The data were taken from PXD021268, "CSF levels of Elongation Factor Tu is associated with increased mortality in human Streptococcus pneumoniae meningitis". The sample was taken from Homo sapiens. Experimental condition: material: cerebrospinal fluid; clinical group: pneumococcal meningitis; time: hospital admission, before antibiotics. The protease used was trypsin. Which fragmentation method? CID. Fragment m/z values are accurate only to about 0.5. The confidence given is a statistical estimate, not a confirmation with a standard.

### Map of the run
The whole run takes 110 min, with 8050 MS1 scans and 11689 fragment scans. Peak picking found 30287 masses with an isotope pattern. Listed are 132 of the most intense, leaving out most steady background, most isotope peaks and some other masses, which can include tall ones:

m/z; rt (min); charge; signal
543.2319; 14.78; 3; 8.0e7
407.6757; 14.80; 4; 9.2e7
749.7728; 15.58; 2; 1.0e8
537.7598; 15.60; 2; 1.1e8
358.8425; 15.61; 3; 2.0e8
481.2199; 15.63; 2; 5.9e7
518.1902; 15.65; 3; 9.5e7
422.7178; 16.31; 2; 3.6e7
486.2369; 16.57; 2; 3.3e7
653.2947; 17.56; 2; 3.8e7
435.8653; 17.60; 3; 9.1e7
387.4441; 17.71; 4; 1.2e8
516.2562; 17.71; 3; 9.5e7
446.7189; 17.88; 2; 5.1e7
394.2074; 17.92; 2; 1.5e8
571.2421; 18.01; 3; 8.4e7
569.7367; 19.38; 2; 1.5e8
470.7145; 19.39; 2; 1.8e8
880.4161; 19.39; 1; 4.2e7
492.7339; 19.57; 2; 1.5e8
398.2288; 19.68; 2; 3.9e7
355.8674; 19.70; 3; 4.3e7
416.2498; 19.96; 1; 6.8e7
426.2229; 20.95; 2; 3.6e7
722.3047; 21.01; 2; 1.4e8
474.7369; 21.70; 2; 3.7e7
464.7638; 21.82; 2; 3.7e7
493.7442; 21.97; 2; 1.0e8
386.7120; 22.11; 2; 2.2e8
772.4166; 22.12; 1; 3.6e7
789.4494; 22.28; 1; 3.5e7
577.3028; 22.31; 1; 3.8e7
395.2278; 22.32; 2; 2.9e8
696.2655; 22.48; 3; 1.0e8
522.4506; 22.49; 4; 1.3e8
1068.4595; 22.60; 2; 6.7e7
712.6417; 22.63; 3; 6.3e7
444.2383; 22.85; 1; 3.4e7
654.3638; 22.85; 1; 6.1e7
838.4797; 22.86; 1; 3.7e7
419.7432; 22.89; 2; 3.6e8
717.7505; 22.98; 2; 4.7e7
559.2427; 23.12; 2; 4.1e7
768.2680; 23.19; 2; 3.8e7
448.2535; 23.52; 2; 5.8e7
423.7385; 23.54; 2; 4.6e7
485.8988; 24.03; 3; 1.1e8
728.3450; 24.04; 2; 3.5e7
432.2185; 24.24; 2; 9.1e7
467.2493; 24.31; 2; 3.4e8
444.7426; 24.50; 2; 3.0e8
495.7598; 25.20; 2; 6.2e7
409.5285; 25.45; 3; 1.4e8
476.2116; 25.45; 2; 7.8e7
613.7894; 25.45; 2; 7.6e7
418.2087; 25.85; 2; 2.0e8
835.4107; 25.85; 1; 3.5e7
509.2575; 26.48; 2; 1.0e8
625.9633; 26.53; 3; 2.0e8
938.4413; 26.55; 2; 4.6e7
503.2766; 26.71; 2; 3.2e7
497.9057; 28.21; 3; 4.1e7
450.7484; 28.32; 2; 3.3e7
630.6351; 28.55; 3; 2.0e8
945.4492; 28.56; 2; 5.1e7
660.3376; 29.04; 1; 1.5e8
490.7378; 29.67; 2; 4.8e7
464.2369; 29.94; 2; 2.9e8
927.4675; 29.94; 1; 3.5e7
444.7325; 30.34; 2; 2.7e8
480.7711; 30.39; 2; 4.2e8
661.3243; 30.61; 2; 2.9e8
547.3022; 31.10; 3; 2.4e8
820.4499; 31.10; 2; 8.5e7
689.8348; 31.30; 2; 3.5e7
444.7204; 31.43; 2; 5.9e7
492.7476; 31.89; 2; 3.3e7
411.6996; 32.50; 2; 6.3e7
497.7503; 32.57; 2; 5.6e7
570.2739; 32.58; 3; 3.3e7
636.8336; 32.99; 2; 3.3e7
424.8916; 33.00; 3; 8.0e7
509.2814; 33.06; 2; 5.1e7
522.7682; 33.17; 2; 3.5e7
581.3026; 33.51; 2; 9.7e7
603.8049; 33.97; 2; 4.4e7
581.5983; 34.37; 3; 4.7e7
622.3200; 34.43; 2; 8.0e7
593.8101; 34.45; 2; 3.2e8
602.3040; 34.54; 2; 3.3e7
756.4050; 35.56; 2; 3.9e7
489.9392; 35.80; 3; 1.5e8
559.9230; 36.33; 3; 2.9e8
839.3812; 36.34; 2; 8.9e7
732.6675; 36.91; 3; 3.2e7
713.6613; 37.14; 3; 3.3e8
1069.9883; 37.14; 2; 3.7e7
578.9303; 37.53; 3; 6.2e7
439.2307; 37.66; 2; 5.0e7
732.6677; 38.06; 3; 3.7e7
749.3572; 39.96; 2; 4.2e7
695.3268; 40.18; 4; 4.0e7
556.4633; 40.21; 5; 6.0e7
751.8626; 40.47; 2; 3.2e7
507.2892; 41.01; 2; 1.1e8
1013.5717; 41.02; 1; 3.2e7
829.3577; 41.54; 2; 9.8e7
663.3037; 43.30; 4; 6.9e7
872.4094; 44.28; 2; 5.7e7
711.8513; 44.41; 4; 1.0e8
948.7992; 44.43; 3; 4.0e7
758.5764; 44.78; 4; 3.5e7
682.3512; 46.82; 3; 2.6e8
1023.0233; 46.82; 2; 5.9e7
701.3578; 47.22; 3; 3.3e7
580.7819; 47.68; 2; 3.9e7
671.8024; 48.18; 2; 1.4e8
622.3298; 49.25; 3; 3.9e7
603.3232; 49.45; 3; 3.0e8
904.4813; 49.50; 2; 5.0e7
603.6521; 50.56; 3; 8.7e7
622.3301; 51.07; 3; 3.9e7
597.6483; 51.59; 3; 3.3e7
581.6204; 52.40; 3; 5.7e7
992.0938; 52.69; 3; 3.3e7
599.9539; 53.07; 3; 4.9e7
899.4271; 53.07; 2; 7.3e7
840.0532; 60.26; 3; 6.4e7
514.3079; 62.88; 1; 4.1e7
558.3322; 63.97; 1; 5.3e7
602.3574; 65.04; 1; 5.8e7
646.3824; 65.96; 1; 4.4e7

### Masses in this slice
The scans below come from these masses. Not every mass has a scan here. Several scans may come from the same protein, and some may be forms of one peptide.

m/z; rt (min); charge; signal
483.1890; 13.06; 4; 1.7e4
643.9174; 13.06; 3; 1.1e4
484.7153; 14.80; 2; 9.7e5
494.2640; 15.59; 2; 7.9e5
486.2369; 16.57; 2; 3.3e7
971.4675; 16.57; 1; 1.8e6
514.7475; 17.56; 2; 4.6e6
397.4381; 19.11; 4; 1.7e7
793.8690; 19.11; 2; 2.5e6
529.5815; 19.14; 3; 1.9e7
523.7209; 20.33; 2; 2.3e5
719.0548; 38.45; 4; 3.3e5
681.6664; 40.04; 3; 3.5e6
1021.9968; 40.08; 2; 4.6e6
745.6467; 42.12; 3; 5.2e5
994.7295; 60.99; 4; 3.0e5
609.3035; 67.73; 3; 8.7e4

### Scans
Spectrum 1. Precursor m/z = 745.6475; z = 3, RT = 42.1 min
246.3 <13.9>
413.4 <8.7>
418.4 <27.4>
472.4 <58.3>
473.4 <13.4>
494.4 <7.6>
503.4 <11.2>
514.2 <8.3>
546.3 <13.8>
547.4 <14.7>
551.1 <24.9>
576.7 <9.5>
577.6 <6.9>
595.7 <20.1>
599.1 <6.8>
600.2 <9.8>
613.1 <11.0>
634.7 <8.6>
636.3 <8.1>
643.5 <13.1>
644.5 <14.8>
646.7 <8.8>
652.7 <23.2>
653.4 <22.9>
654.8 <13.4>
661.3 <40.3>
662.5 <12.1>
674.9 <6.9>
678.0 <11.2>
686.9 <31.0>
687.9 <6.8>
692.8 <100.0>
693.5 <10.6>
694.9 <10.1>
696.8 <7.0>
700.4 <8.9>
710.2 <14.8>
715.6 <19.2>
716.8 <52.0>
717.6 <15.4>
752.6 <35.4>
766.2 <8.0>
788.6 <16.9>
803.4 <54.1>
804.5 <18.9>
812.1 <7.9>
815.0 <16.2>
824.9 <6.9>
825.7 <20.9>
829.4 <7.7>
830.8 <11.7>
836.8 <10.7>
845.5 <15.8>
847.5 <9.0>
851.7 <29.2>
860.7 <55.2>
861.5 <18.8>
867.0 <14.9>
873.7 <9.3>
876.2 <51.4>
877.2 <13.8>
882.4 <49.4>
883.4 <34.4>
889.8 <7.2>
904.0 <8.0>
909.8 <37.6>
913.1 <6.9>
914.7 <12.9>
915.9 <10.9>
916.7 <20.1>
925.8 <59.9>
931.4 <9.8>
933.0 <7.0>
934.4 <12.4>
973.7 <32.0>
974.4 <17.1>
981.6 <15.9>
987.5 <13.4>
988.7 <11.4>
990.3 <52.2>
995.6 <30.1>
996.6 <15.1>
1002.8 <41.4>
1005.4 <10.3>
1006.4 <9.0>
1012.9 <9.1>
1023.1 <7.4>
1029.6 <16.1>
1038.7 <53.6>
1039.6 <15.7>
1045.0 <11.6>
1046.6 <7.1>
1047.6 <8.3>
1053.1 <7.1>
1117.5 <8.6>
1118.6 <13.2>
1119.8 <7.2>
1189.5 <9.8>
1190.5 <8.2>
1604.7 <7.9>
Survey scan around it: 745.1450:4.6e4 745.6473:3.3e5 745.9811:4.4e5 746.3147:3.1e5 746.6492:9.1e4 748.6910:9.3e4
Labelled peaks: no assignments
Candidate: no reliable match

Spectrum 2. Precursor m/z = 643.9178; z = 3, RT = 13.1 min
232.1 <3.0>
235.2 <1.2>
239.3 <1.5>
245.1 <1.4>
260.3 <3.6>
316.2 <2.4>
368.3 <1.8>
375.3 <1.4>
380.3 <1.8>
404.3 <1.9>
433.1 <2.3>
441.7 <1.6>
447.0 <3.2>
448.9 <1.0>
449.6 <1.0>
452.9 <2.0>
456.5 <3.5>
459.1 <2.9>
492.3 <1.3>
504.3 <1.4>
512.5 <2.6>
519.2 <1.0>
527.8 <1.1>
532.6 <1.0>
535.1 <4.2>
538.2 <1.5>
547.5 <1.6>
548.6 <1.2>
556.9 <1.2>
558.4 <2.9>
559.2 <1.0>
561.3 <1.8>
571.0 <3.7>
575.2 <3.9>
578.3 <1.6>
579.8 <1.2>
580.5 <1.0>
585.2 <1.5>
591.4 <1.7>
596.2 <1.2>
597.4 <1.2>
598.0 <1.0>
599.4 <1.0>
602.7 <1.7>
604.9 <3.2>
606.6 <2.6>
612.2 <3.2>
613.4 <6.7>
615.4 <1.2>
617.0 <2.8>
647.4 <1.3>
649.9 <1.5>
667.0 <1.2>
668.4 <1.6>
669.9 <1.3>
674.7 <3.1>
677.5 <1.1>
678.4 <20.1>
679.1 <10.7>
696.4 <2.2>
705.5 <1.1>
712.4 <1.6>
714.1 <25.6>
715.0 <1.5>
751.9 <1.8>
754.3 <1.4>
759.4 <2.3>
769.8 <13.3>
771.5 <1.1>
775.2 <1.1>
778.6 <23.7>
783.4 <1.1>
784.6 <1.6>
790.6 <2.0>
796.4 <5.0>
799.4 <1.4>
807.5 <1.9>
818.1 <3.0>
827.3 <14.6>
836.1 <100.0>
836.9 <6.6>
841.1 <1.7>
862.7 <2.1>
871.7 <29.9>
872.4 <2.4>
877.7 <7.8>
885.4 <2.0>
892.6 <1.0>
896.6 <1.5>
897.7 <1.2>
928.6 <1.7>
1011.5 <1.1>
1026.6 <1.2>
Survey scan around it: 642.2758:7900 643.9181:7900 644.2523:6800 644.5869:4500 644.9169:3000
Labelled peaks: 232.1 (a2); 260.3 (b2); 575.2 (b5); 606.6 (y11++); 612.2 (y6-H2O); 678.4 (y13++); 679.1 (b13++); 714.1 (y14++); 759.4 (y7); 778.6 (y15++); 836.1 (y16++); 871.7 (y17++)
Candidate: [Carbamidomethyl]-MADEAGSEADHEGTHSTK (strong, 85%); else anything else (very weak, 15%)

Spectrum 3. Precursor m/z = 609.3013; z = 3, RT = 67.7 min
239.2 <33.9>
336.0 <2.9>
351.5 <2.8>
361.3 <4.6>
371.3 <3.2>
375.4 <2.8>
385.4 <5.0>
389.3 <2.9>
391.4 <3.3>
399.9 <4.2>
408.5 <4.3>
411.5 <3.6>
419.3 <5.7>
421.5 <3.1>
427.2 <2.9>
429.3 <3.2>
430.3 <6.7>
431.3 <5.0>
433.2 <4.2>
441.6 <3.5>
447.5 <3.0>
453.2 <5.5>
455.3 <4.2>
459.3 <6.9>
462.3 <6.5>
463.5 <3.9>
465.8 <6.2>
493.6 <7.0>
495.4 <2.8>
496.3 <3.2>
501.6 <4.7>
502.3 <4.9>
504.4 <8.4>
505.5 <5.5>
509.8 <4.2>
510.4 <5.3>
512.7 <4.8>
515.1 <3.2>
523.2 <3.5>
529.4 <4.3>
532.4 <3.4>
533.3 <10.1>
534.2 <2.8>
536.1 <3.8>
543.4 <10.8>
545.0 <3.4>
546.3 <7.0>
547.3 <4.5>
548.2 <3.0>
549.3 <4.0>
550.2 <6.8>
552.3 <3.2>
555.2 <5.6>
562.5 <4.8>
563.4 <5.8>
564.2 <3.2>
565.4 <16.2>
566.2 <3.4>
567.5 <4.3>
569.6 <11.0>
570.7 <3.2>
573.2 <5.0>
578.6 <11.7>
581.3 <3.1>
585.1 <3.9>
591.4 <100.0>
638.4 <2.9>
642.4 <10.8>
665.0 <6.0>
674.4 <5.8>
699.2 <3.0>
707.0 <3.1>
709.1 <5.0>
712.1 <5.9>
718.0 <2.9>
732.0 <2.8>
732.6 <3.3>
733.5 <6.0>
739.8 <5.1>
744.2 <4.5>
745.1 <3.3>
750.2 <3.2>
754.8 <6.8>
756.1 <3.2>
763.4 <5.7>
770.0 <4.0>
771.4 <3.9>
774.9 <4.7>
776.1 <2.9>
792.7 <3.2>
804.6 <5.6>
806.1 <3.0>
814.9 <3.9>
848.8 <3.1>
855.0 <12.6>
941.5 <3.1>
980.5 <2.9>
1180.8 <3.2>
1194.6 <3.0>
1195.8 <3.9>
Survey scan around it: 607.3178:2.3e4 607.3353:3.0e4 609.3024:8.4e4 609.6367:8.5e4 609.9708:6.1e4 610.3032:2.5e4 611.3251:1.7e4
Labelled peaks: no assignments
Candidate: no confident match

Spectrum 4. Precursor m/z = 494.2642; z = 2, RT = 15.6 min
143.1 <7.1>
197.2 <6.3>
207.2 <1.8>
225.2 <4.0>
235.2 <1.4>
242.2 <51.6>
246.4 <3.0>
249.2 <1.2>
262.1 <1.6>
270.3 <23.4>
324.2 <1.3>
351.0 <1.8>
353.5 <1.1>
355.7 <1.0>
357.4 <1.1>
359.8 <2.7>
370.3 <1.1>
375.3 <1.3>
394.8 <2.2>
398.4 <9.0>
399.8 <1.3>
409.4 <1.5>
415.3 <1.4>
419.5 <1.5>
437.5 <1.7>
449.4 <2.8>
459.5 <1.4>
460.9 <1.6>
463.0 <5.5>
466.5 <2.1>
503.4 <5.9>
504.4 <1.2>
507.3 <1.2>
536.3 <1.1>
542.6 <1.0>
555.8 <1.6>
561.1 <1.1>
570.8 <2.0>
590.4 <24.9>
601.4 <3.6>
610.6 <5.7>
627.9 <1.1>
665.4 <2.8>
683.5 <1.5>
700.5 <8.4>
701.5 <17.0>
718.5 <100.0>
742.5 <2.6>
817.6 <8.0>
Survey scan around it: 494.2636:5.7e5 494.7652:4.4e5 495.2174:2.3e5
Labelled peaks: 143.1 (a1); 246.4 (y2); 398.4 (b4); 590.4 (y6); 742.5 (b8); 817.6 (y9)
Candidate: [Carbamidomethyl]-IGGIGASEVK (weak, 40%); else anything else (weak, 60%)

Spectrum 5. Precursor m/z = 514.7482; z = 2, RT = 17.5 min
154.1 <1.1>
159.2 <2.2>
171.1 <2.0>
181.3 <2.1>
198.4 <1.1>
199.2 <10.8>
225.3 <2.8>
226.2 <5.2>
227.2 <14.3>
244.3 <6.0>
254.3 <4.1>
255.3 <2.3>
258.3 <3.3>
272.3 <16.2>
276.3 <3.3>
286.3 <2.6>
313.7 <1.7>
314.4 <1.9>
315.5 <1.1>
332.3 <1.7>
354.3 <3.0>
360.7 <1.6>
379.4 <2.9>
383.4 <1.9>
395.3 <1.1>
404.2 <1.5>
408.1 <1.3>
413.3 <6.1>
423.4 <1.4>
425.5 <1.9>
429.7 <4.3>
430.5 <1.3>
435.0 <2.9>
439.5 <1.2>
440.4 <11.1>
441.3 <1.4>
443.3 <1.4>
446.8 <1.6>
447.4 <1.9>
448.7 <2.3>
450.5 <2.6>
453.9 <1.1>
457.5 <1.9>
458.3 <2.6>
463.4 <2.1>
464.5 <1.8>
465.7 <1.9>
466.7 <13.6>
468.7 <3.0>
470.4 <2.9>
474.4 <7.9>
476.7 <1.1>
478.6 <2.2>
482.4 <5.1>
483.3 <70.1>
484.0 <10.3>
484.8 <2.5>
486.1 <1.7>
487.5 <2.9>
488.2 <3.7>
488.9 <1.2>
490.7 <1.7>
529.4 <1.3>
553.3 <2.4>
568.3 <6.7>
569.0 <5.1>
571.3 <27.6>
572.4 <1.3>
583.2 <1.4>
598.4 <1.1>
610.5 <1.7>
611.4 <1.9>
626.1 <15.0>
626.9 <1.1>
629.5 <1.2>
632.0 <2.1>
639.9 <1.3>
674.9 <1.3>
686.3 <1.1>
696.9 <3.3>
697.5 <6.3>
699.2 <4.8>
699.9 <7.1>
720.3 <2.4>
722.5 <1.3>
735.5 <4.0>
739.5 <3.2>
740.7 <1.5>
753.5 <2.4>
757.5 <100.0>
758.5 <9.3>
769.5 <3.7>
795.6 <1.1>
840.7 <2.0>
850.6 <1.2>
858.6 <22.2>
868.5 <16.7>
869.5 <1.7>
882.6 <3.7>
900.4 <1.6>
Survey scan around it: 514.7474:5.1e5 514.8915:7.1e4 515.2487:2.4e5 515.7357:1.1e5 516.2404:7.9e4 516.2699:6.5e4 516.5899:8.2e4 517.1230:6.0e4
Labelled peaks: 159.2 (W immonium); 171.1 (b1); 244.3 (a2); 254.3 (b2-H2O); 258.3 (y2-H2O); 272.3 (b2); 276.3 (y2); 413.3 (y3); 440.4 (b3-H2O); 441.3 (b3-H2O iso1); 458.3 (b3); 483.3 (y4-NH3); 553.3 (y5-H2O); 571.3 (y5); 572.4 (y5 iso1); 735.5 (b6-H2O); 739.5 (y6-H2O); 753.5 (b6); 757.5 (y6); 758.5 (y6 iso1); 858.6 (y7); 882.6 (b7)
Candidate: [Carbamidomethyl]-LTWASHEK (moderate, 80%); else anything else (very weak, 20%)

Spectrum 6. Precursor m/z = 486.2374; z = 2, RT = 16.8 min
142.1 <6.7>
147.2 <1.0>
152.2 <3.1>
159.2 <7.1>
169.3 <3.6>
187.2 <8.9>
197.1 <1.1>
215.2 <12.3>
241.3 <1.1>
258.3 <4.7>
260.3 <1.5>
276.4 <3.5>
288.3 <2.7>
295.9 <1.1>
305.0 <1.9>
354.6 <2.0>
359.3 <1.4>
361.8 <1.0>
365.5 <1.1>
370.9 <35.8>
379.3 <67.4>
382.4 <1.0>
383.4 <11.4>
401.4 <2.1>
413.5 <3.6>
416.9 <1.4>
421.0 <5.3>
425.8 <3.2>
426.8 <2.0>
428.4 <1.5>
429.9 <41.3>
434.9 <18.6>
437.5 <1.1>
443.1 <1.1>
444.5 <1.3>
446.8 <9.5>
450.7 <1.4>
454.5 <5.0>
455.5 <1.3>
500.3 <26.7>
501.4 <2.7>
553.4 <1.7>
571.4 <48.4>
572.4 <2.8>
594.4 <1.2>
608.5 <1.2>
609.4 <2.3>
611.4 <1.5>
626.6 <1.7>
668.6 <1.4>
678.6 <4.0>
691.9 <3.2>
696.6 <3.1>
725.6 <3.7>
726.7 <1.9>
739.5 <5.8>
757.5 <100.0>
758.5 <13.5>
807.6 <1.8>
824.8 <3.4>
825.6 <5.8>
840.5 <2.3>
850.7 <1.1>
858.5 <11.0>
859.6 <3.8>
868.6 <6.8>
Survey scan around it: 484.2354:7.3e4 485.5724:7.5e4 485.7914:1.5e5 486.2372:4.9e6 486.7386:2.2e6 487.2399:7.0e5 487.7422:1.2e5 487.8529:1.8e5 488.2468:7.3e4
Labelled peaks: 159.2 (W immonium); 187.2 (a2); 215.2 (b2); 258.3 (y2-H2O); 276.4 (y2); 379.3 (y6++); 383.4 (b3-H2O); 401.4 (b3); 429.9 (y7++); 454.5 (b4-H2O); 455.5 (b4-H2O iso1); 500.3 (y4); 501.4 (y4 iso1); 571.4 (y5); 572.4 (y5 iso1); 678.6 (b6-H2O); 696.6 (b6); 739.5 (y6-H2O); 757.5 (y6); 758.5 (y6 iso1); 825.6 (b7); 840.5 (y7-H2O); 858.5 (y7); 859.6 (y7 iso1)
Candidate: LTWASHEK (very strong, 99%)

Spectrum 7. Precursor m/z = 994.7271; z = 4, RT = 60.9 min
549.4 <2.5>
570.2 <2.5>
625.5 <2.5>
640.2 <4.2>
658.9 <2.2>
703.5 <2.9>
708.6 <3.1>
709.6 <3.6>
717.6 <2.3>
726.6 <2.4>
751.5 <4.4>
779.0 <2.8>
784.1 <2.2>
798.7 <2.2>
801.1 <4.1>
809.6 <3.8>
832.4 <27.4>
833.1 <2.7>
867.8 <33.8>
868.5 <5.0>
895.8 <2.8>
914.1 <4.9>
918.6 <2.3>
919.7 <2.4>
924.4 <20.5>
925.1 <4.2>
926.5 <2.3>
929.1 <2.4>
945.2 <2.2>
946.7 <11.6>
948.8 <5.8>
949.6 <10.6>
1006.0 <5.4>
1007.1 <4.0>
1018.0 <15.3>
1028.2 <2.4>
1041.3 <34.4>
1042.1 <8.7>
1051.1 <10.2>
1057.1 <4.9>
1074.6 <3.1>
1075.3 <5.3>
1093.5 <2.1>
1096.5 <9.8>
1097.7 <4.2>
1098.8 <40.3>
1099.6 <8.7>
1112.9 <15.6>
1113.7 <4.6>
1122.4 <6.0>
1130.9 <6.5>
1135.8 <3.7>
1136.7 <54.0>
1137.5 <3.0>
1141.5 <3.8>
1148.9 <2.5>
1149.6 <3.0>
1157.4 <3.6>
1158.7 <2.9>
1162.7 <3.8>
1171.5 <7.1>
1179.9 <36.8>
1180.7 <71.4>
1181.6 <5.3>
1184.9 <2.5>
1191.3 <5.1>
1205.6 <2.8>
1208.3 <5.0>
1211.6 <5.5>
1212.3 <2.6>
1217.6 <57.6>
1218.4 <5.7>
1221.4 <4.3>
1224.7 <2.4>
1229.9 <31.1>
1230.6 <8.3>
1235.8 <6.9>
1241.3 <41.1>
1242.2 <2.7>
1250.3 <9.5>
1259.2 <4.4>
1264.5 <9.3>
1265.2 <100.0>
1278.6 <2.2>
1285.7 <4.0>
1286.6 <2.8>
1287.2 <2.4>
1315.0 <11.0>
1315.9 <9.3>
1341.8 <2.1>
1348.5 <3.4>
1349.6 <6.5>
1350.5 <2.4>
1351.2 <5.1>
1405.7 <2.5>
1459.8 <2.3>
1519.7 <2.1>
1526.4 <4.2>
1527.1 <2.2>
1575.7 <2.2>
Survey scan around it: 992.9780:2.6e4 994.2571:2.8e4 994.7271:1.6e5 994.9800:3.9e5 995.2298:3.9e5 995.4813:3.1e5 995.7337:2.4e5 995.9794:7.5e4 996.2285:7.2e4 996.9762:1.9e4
Labelled peaks: no assignments
Candidate: no peptide assigned

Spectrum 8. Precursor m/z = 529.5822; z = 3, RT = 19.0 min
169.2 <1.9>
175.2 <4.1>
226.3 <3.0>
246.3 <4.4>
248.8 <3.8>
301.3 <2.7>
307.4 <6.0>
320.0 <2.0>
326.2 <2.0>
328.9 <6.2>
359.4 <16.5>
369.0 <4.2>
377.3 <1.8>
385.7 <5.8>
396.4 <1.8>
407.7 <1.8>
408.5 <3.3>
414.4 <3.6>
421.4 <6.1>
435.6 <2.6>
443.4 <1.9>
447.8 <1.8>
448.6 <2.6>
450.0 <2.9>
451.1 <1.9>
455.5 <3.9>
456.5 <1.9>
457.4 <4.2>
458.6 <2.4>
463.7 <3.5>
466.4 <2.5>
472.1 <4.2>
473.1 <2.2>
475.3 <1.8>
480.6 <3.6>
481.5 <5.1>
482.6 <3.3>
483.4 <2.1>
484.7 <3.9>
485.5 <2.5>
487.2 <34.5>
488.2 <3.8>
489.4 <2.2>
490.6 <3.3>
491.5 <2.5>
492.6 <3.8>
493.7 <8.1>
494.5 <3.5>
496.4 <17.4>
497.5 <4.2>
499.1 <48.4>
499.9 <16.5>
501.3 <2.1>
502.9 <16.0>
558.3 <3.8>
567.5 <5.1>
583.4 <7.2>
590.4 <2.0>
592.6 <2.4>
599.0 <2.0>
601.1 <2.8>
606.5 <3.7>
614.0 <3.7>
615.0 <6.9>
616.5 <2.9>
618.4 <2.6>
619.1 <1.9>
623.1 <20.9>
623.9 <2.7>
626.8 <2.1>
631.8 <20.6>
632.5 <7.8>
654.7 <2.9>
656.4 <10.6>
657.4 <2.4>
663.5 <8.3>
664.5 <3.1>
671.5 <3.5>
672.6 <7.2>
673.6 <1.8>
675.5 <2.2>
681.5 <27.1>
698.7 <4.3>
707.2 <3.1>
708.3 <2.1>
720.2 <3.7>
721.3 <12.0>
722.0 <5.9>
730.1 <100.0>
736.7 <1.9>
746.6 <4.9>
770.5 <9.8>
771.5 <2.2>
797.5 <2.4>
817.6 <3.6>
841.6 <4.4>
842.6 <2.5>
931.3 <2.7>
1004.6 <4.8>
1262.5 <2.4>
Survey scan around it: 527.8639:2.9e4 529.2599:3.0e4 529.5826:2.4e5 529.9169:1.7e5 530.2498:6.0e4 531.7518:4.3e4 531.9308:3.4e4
Labelled peaks: 175.2 (y1); 226.3 (b2); 246.3 (y2); 359.4 (y3); 421.4 (y7++); 466.4 (b8++); 487.2 (y12+++); 496.4 (y4); 497.5 (y4 iso1); 502.9 (y8++); 567.5 (y9++); 583.4 (b5); 623.1 (y10-H2O++); 631.8 (y10++); 656.4 (y5); 657.4 (y5 iso1); 671.5 (b11++); 681.5 (y11++); 721.3 (y12-H2O++ or y12-NH3++); 730.1 (y12++); 746.6 (b6); 770.5 (y6); 771.5 (y6 iso1); 817.6 (b7); 841.6 (y7); 842.6 (y7 iso1); 1004.6 (y8)
Candidate: KPVEEYANC[Carbamidomethyl]HLAR (very strong, 99%)

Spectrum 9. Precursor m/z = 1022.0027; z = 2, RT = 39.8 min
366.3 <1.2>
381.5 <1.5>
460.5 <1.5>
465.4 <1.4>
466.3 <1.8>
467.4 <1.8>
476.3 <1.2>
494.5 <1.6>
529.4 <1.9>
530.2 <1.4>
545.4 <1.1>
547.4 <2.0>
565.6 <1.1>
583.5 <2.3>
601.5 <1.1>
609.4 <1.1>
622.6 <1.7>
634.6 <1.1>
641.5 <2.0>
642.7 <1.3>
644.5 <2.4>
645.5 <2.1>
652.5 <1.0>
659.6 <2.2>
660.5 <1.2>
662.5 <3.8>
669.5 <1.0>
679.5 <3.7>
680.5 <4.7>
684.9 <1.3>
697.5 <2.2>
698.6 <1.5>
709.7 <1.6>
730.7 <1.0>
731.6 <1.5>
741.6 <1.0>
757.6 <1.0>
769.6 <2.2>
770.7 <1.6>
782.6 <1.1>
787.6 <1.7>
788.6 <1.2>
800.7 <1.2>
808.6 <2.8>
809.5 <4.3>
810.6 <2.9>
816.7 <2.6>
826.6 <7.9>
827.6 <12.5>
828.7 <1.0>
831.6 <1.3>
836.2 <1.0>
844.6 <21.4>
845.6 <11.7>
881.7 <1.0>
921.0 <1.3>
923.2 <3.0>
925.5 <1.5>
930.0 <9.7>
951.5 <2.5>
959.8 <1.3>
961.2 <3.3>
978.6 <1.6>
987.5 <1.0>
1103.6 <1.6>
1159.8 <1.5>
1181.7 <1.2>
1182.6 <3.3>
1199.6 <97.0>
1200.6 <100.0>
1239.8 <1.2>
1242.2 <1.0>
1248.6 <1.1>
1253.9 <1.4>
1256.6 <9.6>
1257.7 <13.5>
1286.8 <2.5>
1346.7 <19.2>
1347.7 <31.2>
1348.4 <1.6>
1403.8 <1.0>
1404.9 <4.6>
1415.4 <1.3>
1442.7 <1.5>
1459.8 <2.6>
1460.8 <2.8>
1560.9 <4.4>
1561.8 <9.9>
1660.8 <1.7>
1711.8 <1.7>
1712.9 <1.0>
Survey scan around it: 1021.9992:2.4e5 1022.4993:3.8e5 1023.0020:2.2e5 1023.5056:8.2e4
Labelled peaks: 679.5 (b7-H2O); 680.5 (b7-NH3); 697.5 (b7); 816.7 (a8); 826.6 (b8-H2O); 827.6 (b8-NH3); 828.7 (b8-NH3 iso1); 844.6 (b8); 845.6 (b8 iso1); 930.0 (y17++); 1182.6 (y11-NH3); 1199.6 (y11); 1346.7 (y12); 1459.8 (y13); 1460.8 (y13 iso1); 1560.9 (y14)
Candidate: ANPTVTLFPPSSEELQANK (strong, 90%)

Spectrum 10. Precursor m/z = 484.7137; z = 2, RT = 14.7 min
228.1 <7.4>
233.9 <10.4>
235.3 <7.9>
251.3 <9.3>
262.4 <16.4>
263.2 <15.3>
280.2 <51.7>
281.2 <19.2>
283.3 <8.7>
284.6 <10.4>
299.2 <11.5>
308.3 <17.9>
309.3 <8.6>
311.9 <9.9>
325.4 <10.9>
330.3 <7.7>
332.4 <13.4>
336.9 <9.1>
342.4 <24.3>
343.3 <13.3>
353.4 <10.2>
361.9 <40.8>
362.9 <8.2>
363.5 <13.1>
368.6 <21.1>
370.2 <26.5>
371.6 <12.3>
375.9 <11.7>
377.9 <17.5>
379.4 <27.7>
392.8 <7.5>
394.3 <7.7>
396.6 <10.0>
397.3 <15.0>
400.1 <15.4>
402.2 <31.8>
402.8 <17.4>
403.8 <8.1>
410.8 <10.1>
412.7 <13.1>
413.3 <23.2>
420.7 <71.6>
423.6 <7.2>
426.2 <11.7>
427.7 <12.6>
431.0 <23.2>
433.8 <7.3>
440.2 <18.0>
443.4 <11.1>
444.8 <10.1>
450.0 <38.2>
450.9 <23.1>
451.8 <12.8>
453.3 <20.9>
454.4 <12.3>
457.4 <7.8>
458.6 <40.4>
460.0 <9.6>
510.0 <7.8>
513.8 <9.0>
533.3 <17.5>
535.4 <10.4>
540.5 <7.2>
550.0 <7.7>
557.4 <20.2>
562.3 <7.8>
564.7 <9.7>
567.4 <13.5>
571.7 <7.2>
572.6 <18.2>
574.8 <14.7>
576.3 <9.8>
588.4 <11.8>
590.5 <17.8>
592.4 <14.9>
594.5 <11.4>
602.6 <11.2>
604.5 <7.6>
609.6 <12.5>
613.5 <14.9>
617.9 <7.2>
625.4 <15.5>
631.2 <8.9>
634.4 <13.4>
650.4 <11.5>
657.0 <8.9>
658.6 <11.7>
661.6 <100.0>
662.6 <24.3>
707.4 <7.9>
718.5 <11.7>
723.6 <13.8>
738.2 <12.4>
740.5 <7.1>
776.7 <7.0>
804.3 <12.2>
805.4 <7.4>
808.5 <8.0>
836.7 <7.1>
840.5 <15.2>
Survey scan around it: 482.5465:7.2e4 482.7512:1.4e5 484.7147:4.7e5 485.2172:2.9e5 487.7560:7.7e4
Labelled peaks: no assignments
Candidate: unidentified

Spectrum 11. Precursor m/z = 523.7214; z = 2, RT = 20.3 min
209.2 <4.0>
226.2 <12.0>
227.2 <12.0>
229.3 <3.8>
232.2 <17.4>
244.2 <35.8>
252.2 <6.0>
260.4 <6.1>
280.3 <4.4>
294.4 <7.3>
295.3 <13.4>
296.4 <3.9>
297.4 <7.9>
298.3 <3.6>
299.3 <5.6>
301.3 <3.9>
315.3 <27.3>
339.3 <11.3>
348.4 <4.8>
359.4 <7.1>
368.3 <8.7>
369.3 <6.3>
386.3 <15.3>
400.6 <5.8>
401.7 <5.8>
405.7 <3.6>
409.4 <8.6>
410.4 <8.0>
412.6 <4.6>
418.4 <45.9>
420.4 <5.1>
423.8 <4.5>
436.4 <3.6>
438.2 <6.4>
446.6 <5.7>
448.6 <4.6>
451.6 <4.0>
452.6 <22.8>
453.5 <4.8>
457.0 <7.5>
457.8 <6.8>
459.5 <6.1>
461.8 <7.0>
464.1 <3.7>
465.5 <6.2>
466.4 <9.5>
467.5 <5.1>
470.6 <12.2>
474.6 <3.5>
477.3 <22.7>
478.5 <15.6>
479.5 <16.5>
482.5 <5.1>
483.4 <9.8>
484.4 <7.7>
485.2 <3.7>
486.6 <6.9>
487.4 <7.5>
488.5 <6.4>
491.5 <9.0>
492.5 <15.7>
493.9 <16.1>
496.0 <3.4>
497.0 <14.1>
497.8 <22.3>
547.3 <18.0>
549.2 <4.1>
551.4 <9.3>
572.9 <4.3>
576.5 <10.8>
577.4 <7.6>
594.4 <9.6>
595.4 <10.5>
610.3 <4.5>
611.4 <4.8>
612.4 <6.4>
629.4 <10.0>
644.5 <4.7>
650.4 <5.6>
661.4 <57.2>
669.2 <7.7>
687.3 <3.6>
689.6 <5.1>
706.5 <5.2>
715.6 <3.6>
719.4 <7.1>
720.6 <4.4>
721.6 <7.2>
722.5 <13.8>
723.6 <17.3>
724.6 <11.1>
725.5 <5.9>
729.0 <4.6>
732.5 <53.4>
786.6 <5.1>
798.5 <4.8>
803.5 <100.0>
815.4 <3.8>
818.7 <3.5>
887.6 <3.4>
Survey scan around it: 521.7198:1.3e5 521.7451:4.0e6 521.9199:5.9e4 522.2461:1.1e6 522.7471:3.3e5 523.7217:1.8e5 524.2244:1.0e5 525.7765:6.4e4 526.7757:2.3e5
Labelled peaks: 226.2 (b2-H2O); 232.2 (y2); 244.2 (b2); 315.3 (b3); 368.3 (b4-H2O); 386.3 (b4); 418.4 (y3); 466.4 (y8++); 547.3 (y4); 611.4 (b6-H2O); 612.4 (b6-NH3); 629.4 (b6); 661.4 (y5); 732.5 (y6); 803.5 (y7); 815.4 (b7)
Candidate: DQAANEWGR (very strong, 99%)

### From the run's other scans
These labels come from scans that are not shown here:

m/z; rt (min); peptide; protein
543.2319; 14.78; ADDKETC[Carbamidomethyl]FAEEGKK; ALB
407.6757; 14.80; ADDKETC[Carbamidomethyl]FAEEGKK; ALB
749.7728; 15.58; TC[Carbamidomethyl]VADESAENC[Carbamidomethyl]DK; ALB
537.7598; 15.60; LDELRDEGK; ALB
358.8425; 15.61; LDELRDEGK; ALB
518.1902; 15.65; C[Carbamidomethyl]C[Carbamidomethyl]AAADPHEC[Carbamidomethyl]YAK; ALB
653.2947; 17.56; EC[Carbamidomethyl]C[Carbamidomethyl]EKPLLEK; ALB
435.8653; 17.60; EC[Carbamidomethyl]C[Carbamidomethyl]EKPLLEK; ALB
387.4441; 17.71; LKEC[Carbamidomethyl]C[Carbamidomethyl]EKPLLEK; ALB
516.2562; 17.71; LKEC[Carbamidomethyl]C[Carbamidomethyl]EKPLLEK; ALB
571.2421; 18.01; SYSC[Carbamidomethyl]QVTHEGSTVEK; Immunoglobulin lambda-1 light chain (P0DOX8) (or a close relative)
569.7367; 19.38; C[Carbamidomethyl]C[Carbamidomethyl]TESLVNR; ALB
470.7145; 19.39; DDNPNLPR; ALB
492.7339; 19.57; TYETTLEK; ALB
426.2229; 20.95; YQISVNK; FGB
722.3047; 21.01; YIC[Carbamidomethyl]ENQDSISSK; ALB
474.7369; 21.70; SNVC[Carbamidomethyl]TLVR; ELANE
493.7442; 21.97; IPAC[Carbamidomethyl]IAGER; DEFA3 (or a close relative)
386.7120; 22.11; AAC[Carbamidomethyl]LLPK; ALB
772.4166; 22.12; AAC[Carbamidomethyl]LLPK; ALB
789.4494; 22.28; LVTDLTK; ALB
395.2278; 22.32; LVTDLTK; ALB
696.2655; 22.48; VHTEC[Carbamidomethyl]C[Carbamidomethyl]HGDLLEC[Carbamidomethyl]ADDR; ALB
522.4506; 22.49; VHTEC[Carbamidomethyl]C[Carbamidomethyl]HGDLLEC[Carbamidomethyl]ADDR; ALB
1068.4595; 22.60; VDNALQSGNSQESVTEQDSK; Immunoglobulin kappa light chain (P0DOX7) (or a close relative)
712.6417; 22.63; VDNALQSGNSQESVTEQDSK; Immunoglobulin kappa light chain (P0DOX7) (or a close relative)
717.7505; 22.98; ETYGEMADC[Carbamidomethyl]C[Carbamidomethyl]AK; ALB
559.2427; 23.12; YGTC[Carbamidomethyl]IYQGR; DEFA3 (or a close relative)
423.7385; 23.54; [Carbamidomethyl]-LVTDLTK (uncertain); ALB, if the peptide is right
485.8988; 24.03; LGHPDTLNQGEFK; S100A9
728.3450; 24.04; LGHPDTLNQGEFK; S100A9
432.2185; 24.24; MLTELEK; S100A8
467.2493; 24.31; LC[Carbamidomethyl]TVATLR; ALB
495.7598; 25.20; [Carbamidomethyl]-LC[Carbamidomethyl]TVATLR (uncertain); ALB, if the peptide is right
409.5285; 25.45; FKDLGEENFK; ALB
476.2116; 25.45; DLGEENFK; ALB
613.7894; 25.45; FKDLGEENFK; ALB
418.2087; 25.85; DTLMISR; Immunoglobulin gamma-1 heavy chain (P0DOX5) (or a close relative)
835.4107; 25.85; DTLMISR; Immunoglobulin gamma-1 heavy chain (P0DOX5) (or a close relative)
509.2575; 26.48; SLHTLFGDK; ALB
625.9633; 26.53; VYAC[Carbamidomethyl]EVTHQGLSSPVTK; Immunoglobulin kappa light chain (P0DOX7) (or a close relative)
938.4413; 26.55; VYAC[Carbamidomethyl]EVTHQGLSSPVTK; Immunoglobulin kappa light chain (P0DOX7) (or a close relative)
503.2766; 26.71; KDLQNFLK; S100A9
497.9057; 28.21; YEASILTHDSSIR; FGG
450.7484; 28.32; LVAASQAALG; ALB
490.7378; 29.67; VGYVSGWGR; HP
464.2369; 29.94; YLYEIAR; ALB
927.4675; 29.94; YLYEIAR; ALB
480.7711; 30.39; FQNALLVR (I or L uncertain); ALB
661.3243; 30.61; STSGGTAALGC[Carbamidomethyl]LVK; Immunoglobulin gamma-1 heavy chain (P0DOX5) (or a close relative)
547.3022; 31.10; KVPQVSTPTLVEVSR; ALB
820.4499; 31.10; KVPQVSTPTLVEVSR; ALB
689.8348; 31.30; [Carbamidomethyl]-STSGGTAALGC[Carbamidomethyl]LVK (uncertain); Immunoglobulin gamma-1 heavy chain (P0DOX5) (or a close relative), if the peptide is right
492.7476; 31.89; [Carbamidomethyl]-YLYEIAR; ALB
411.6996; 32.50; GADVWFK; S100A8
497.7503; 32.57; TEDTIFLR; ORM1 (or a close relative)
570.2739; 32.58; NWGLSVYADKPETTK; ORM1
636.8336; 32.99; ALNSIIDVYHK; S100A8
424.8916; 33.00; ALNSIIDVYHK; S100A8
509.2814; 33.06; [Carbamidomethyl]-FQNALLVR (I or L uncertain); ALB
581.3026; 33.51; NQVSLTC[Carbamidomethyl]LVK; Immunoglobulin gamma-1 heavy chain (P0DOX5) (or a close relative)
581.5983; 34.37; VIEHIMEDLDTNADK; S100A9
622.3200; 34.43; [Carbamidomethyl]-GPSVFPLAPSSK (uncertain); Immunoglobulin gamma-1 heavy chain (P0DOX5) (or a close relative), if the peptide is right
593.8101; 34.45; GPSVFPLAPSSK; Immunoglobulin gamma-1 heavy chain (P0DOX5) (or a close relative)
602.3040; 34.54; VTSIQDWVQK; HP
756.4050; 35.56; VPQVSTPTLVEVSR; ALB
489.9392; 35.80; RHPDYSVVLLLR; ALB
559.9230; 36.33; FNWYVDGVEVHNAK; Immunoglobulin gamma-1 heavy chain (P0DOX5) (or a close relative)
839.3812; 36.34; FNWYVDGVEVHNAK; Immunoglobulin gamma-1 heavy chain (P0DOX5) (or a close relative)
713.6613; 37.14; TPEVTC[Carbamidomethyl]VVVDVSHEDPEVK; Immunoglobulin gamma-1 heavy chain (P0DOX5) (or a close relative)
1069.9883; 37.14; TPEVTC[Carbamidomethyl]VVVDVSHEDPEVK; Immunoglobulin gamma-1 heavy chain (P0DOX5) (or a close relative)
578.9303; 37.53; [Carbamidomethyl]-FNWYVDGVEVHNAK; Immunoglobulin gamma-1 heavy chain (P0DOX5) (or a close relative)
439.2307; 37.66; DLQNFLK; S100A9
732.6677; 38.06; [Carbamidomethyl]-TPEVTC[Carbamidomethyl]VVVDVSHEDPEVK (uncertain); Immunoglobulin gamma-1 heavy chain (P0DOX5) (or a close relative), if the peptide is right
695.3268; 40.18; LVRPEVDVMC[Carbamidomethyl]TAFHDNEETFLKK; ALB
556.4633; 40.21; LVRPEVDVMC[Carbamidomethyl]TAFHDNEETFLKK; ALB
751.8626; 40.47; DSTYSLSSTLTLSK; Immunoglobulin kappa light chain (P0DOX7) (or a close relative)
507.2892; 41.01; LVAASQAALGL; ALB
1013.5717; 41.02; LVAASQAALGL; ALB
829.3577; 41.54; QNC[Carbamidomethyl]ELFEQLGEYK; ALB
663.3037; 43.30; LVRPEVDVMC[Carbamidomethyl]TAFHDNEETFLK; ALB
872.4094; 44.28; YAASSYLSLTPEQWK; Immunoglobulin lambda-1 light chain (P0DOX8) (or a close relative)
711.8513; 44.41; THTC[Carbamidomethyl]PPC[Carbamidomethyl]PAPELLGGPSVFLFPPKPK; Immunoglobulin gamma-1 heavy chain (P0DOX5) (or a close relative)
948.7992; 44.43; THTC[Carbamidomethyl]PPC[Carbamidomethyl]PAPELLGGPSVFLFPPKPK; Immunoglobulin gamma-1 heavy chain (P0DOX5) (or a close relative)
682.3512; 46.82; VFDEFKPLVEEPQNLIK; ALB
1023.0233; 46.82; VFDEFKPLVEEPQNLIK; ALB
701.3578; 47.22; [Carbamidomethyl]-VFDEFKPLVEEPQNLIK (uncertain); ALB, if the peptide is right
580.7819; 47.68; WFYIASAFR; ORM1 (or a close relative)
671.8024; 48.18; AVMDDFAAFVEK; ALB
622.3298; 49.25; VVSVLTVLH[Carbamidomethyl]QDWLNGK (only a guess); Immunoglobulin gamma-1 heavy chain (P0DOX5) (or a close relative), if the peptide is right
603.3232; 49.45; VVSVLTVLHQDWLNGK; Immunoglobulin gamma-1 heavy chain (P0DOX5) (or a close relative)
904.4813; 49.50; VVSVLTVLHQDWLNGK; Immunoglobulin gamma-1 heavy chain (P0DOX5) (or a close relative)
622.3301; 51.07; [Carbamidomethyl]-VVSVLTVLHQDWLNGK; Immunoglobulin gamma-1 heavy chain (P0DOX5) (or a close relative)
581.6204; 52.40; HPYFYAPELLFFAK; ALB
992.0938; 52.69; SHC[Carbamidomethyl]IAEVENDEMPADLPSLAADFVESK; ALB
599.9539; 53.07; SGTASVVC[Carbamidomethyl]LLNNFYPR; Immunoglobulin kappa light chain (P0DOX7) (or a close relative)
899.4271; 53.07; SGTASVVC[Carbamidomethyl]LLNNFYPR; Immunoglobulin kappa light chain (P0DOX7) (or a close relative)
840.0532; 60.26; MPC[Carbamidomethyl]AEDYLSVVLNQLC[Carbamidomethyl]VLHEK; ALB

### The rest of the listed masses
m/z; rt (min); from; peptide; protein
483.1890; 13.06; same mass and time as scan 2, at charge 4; [Carbamidomethyl]-MADEAGSEADHEGTHSTK; FGA
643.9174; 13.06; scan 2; [Carbamidomethyl]-MADEAGSEADHEGTHSTK; FGA
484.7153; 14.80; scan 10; unknown; -
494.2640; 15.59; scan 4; [Carbamidomethyl]-IGGIGASEVK (only a guess); TECTA, if the peptide is right
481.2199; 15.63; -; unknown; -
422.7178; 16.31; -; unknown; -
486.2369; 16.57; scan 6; LTWASHEK; S100A9
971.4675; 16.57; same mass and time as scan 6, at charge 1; LTWASHEK; S100A9
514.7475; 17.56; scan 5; [Carbamidomethyl]-LTWASHEK (uncertain); S100A9, if the peptide is right
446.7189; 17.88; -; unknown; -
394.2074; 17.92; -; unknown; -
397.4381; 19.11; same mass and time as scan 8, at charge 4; KPVEEYANC[Carbamidomethyl]HLAR; TF
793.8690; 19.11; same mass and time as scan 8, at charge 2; KPVEEYANC[Carbamidomethyl]HLAR; TF
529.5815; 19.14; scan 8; KPVEEYANC[Carbamidomethyl]HLAR; TF
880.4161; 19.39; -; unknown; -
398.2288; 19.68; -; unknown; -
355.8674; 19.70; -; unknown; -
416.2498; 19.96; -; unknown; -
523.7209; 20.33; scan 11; DQAANEWGR; SAA1
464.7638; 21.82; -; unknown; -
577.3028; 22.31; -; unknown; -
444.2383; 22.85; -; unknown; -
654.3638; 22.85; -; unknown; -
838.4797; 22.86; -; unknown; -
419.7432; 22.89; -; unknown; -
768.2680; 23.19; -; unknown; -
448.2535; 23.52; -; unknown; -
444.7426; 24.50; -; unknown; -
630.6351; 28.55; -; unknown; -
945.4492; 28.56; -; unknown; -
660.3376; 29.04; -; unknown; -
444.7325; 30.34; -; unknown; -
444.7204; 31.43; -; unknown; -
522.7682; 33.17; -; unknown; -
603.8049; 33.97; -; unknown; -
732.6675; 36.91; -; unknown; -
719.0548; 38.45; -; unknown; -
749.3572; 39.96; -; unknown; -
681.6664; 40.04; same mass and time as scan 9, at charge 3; ANPTVTLFPPSSEELQANK; Immunoglobulin lambda-1 light chain (P0DOX8) (or a close relative)
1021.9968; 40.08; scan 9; ANPTVTLFPPSSEELQANK; Immunoglobulin lambda-1 light chain (P0DOX8) (or a close relative)
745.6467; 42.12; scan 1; unknown; -
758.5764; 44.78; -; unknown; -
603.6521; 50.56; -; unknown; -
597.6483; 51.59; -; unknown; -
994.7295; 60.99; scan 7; unknown; -
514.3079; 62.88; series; probably an ethoxylated polymer, in a series with steps of C2H4O; -
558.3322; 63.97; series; probably an ethoxylated polymer, in a series with steps of C2H4O; -
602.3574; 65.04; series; probably an ethoxylated polymer, in a series with steps of C2H4O; -
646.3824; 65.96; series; probably an ethoxylated polymer, in a series with steps of C2H4O; -
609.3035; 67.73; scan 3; unknown; -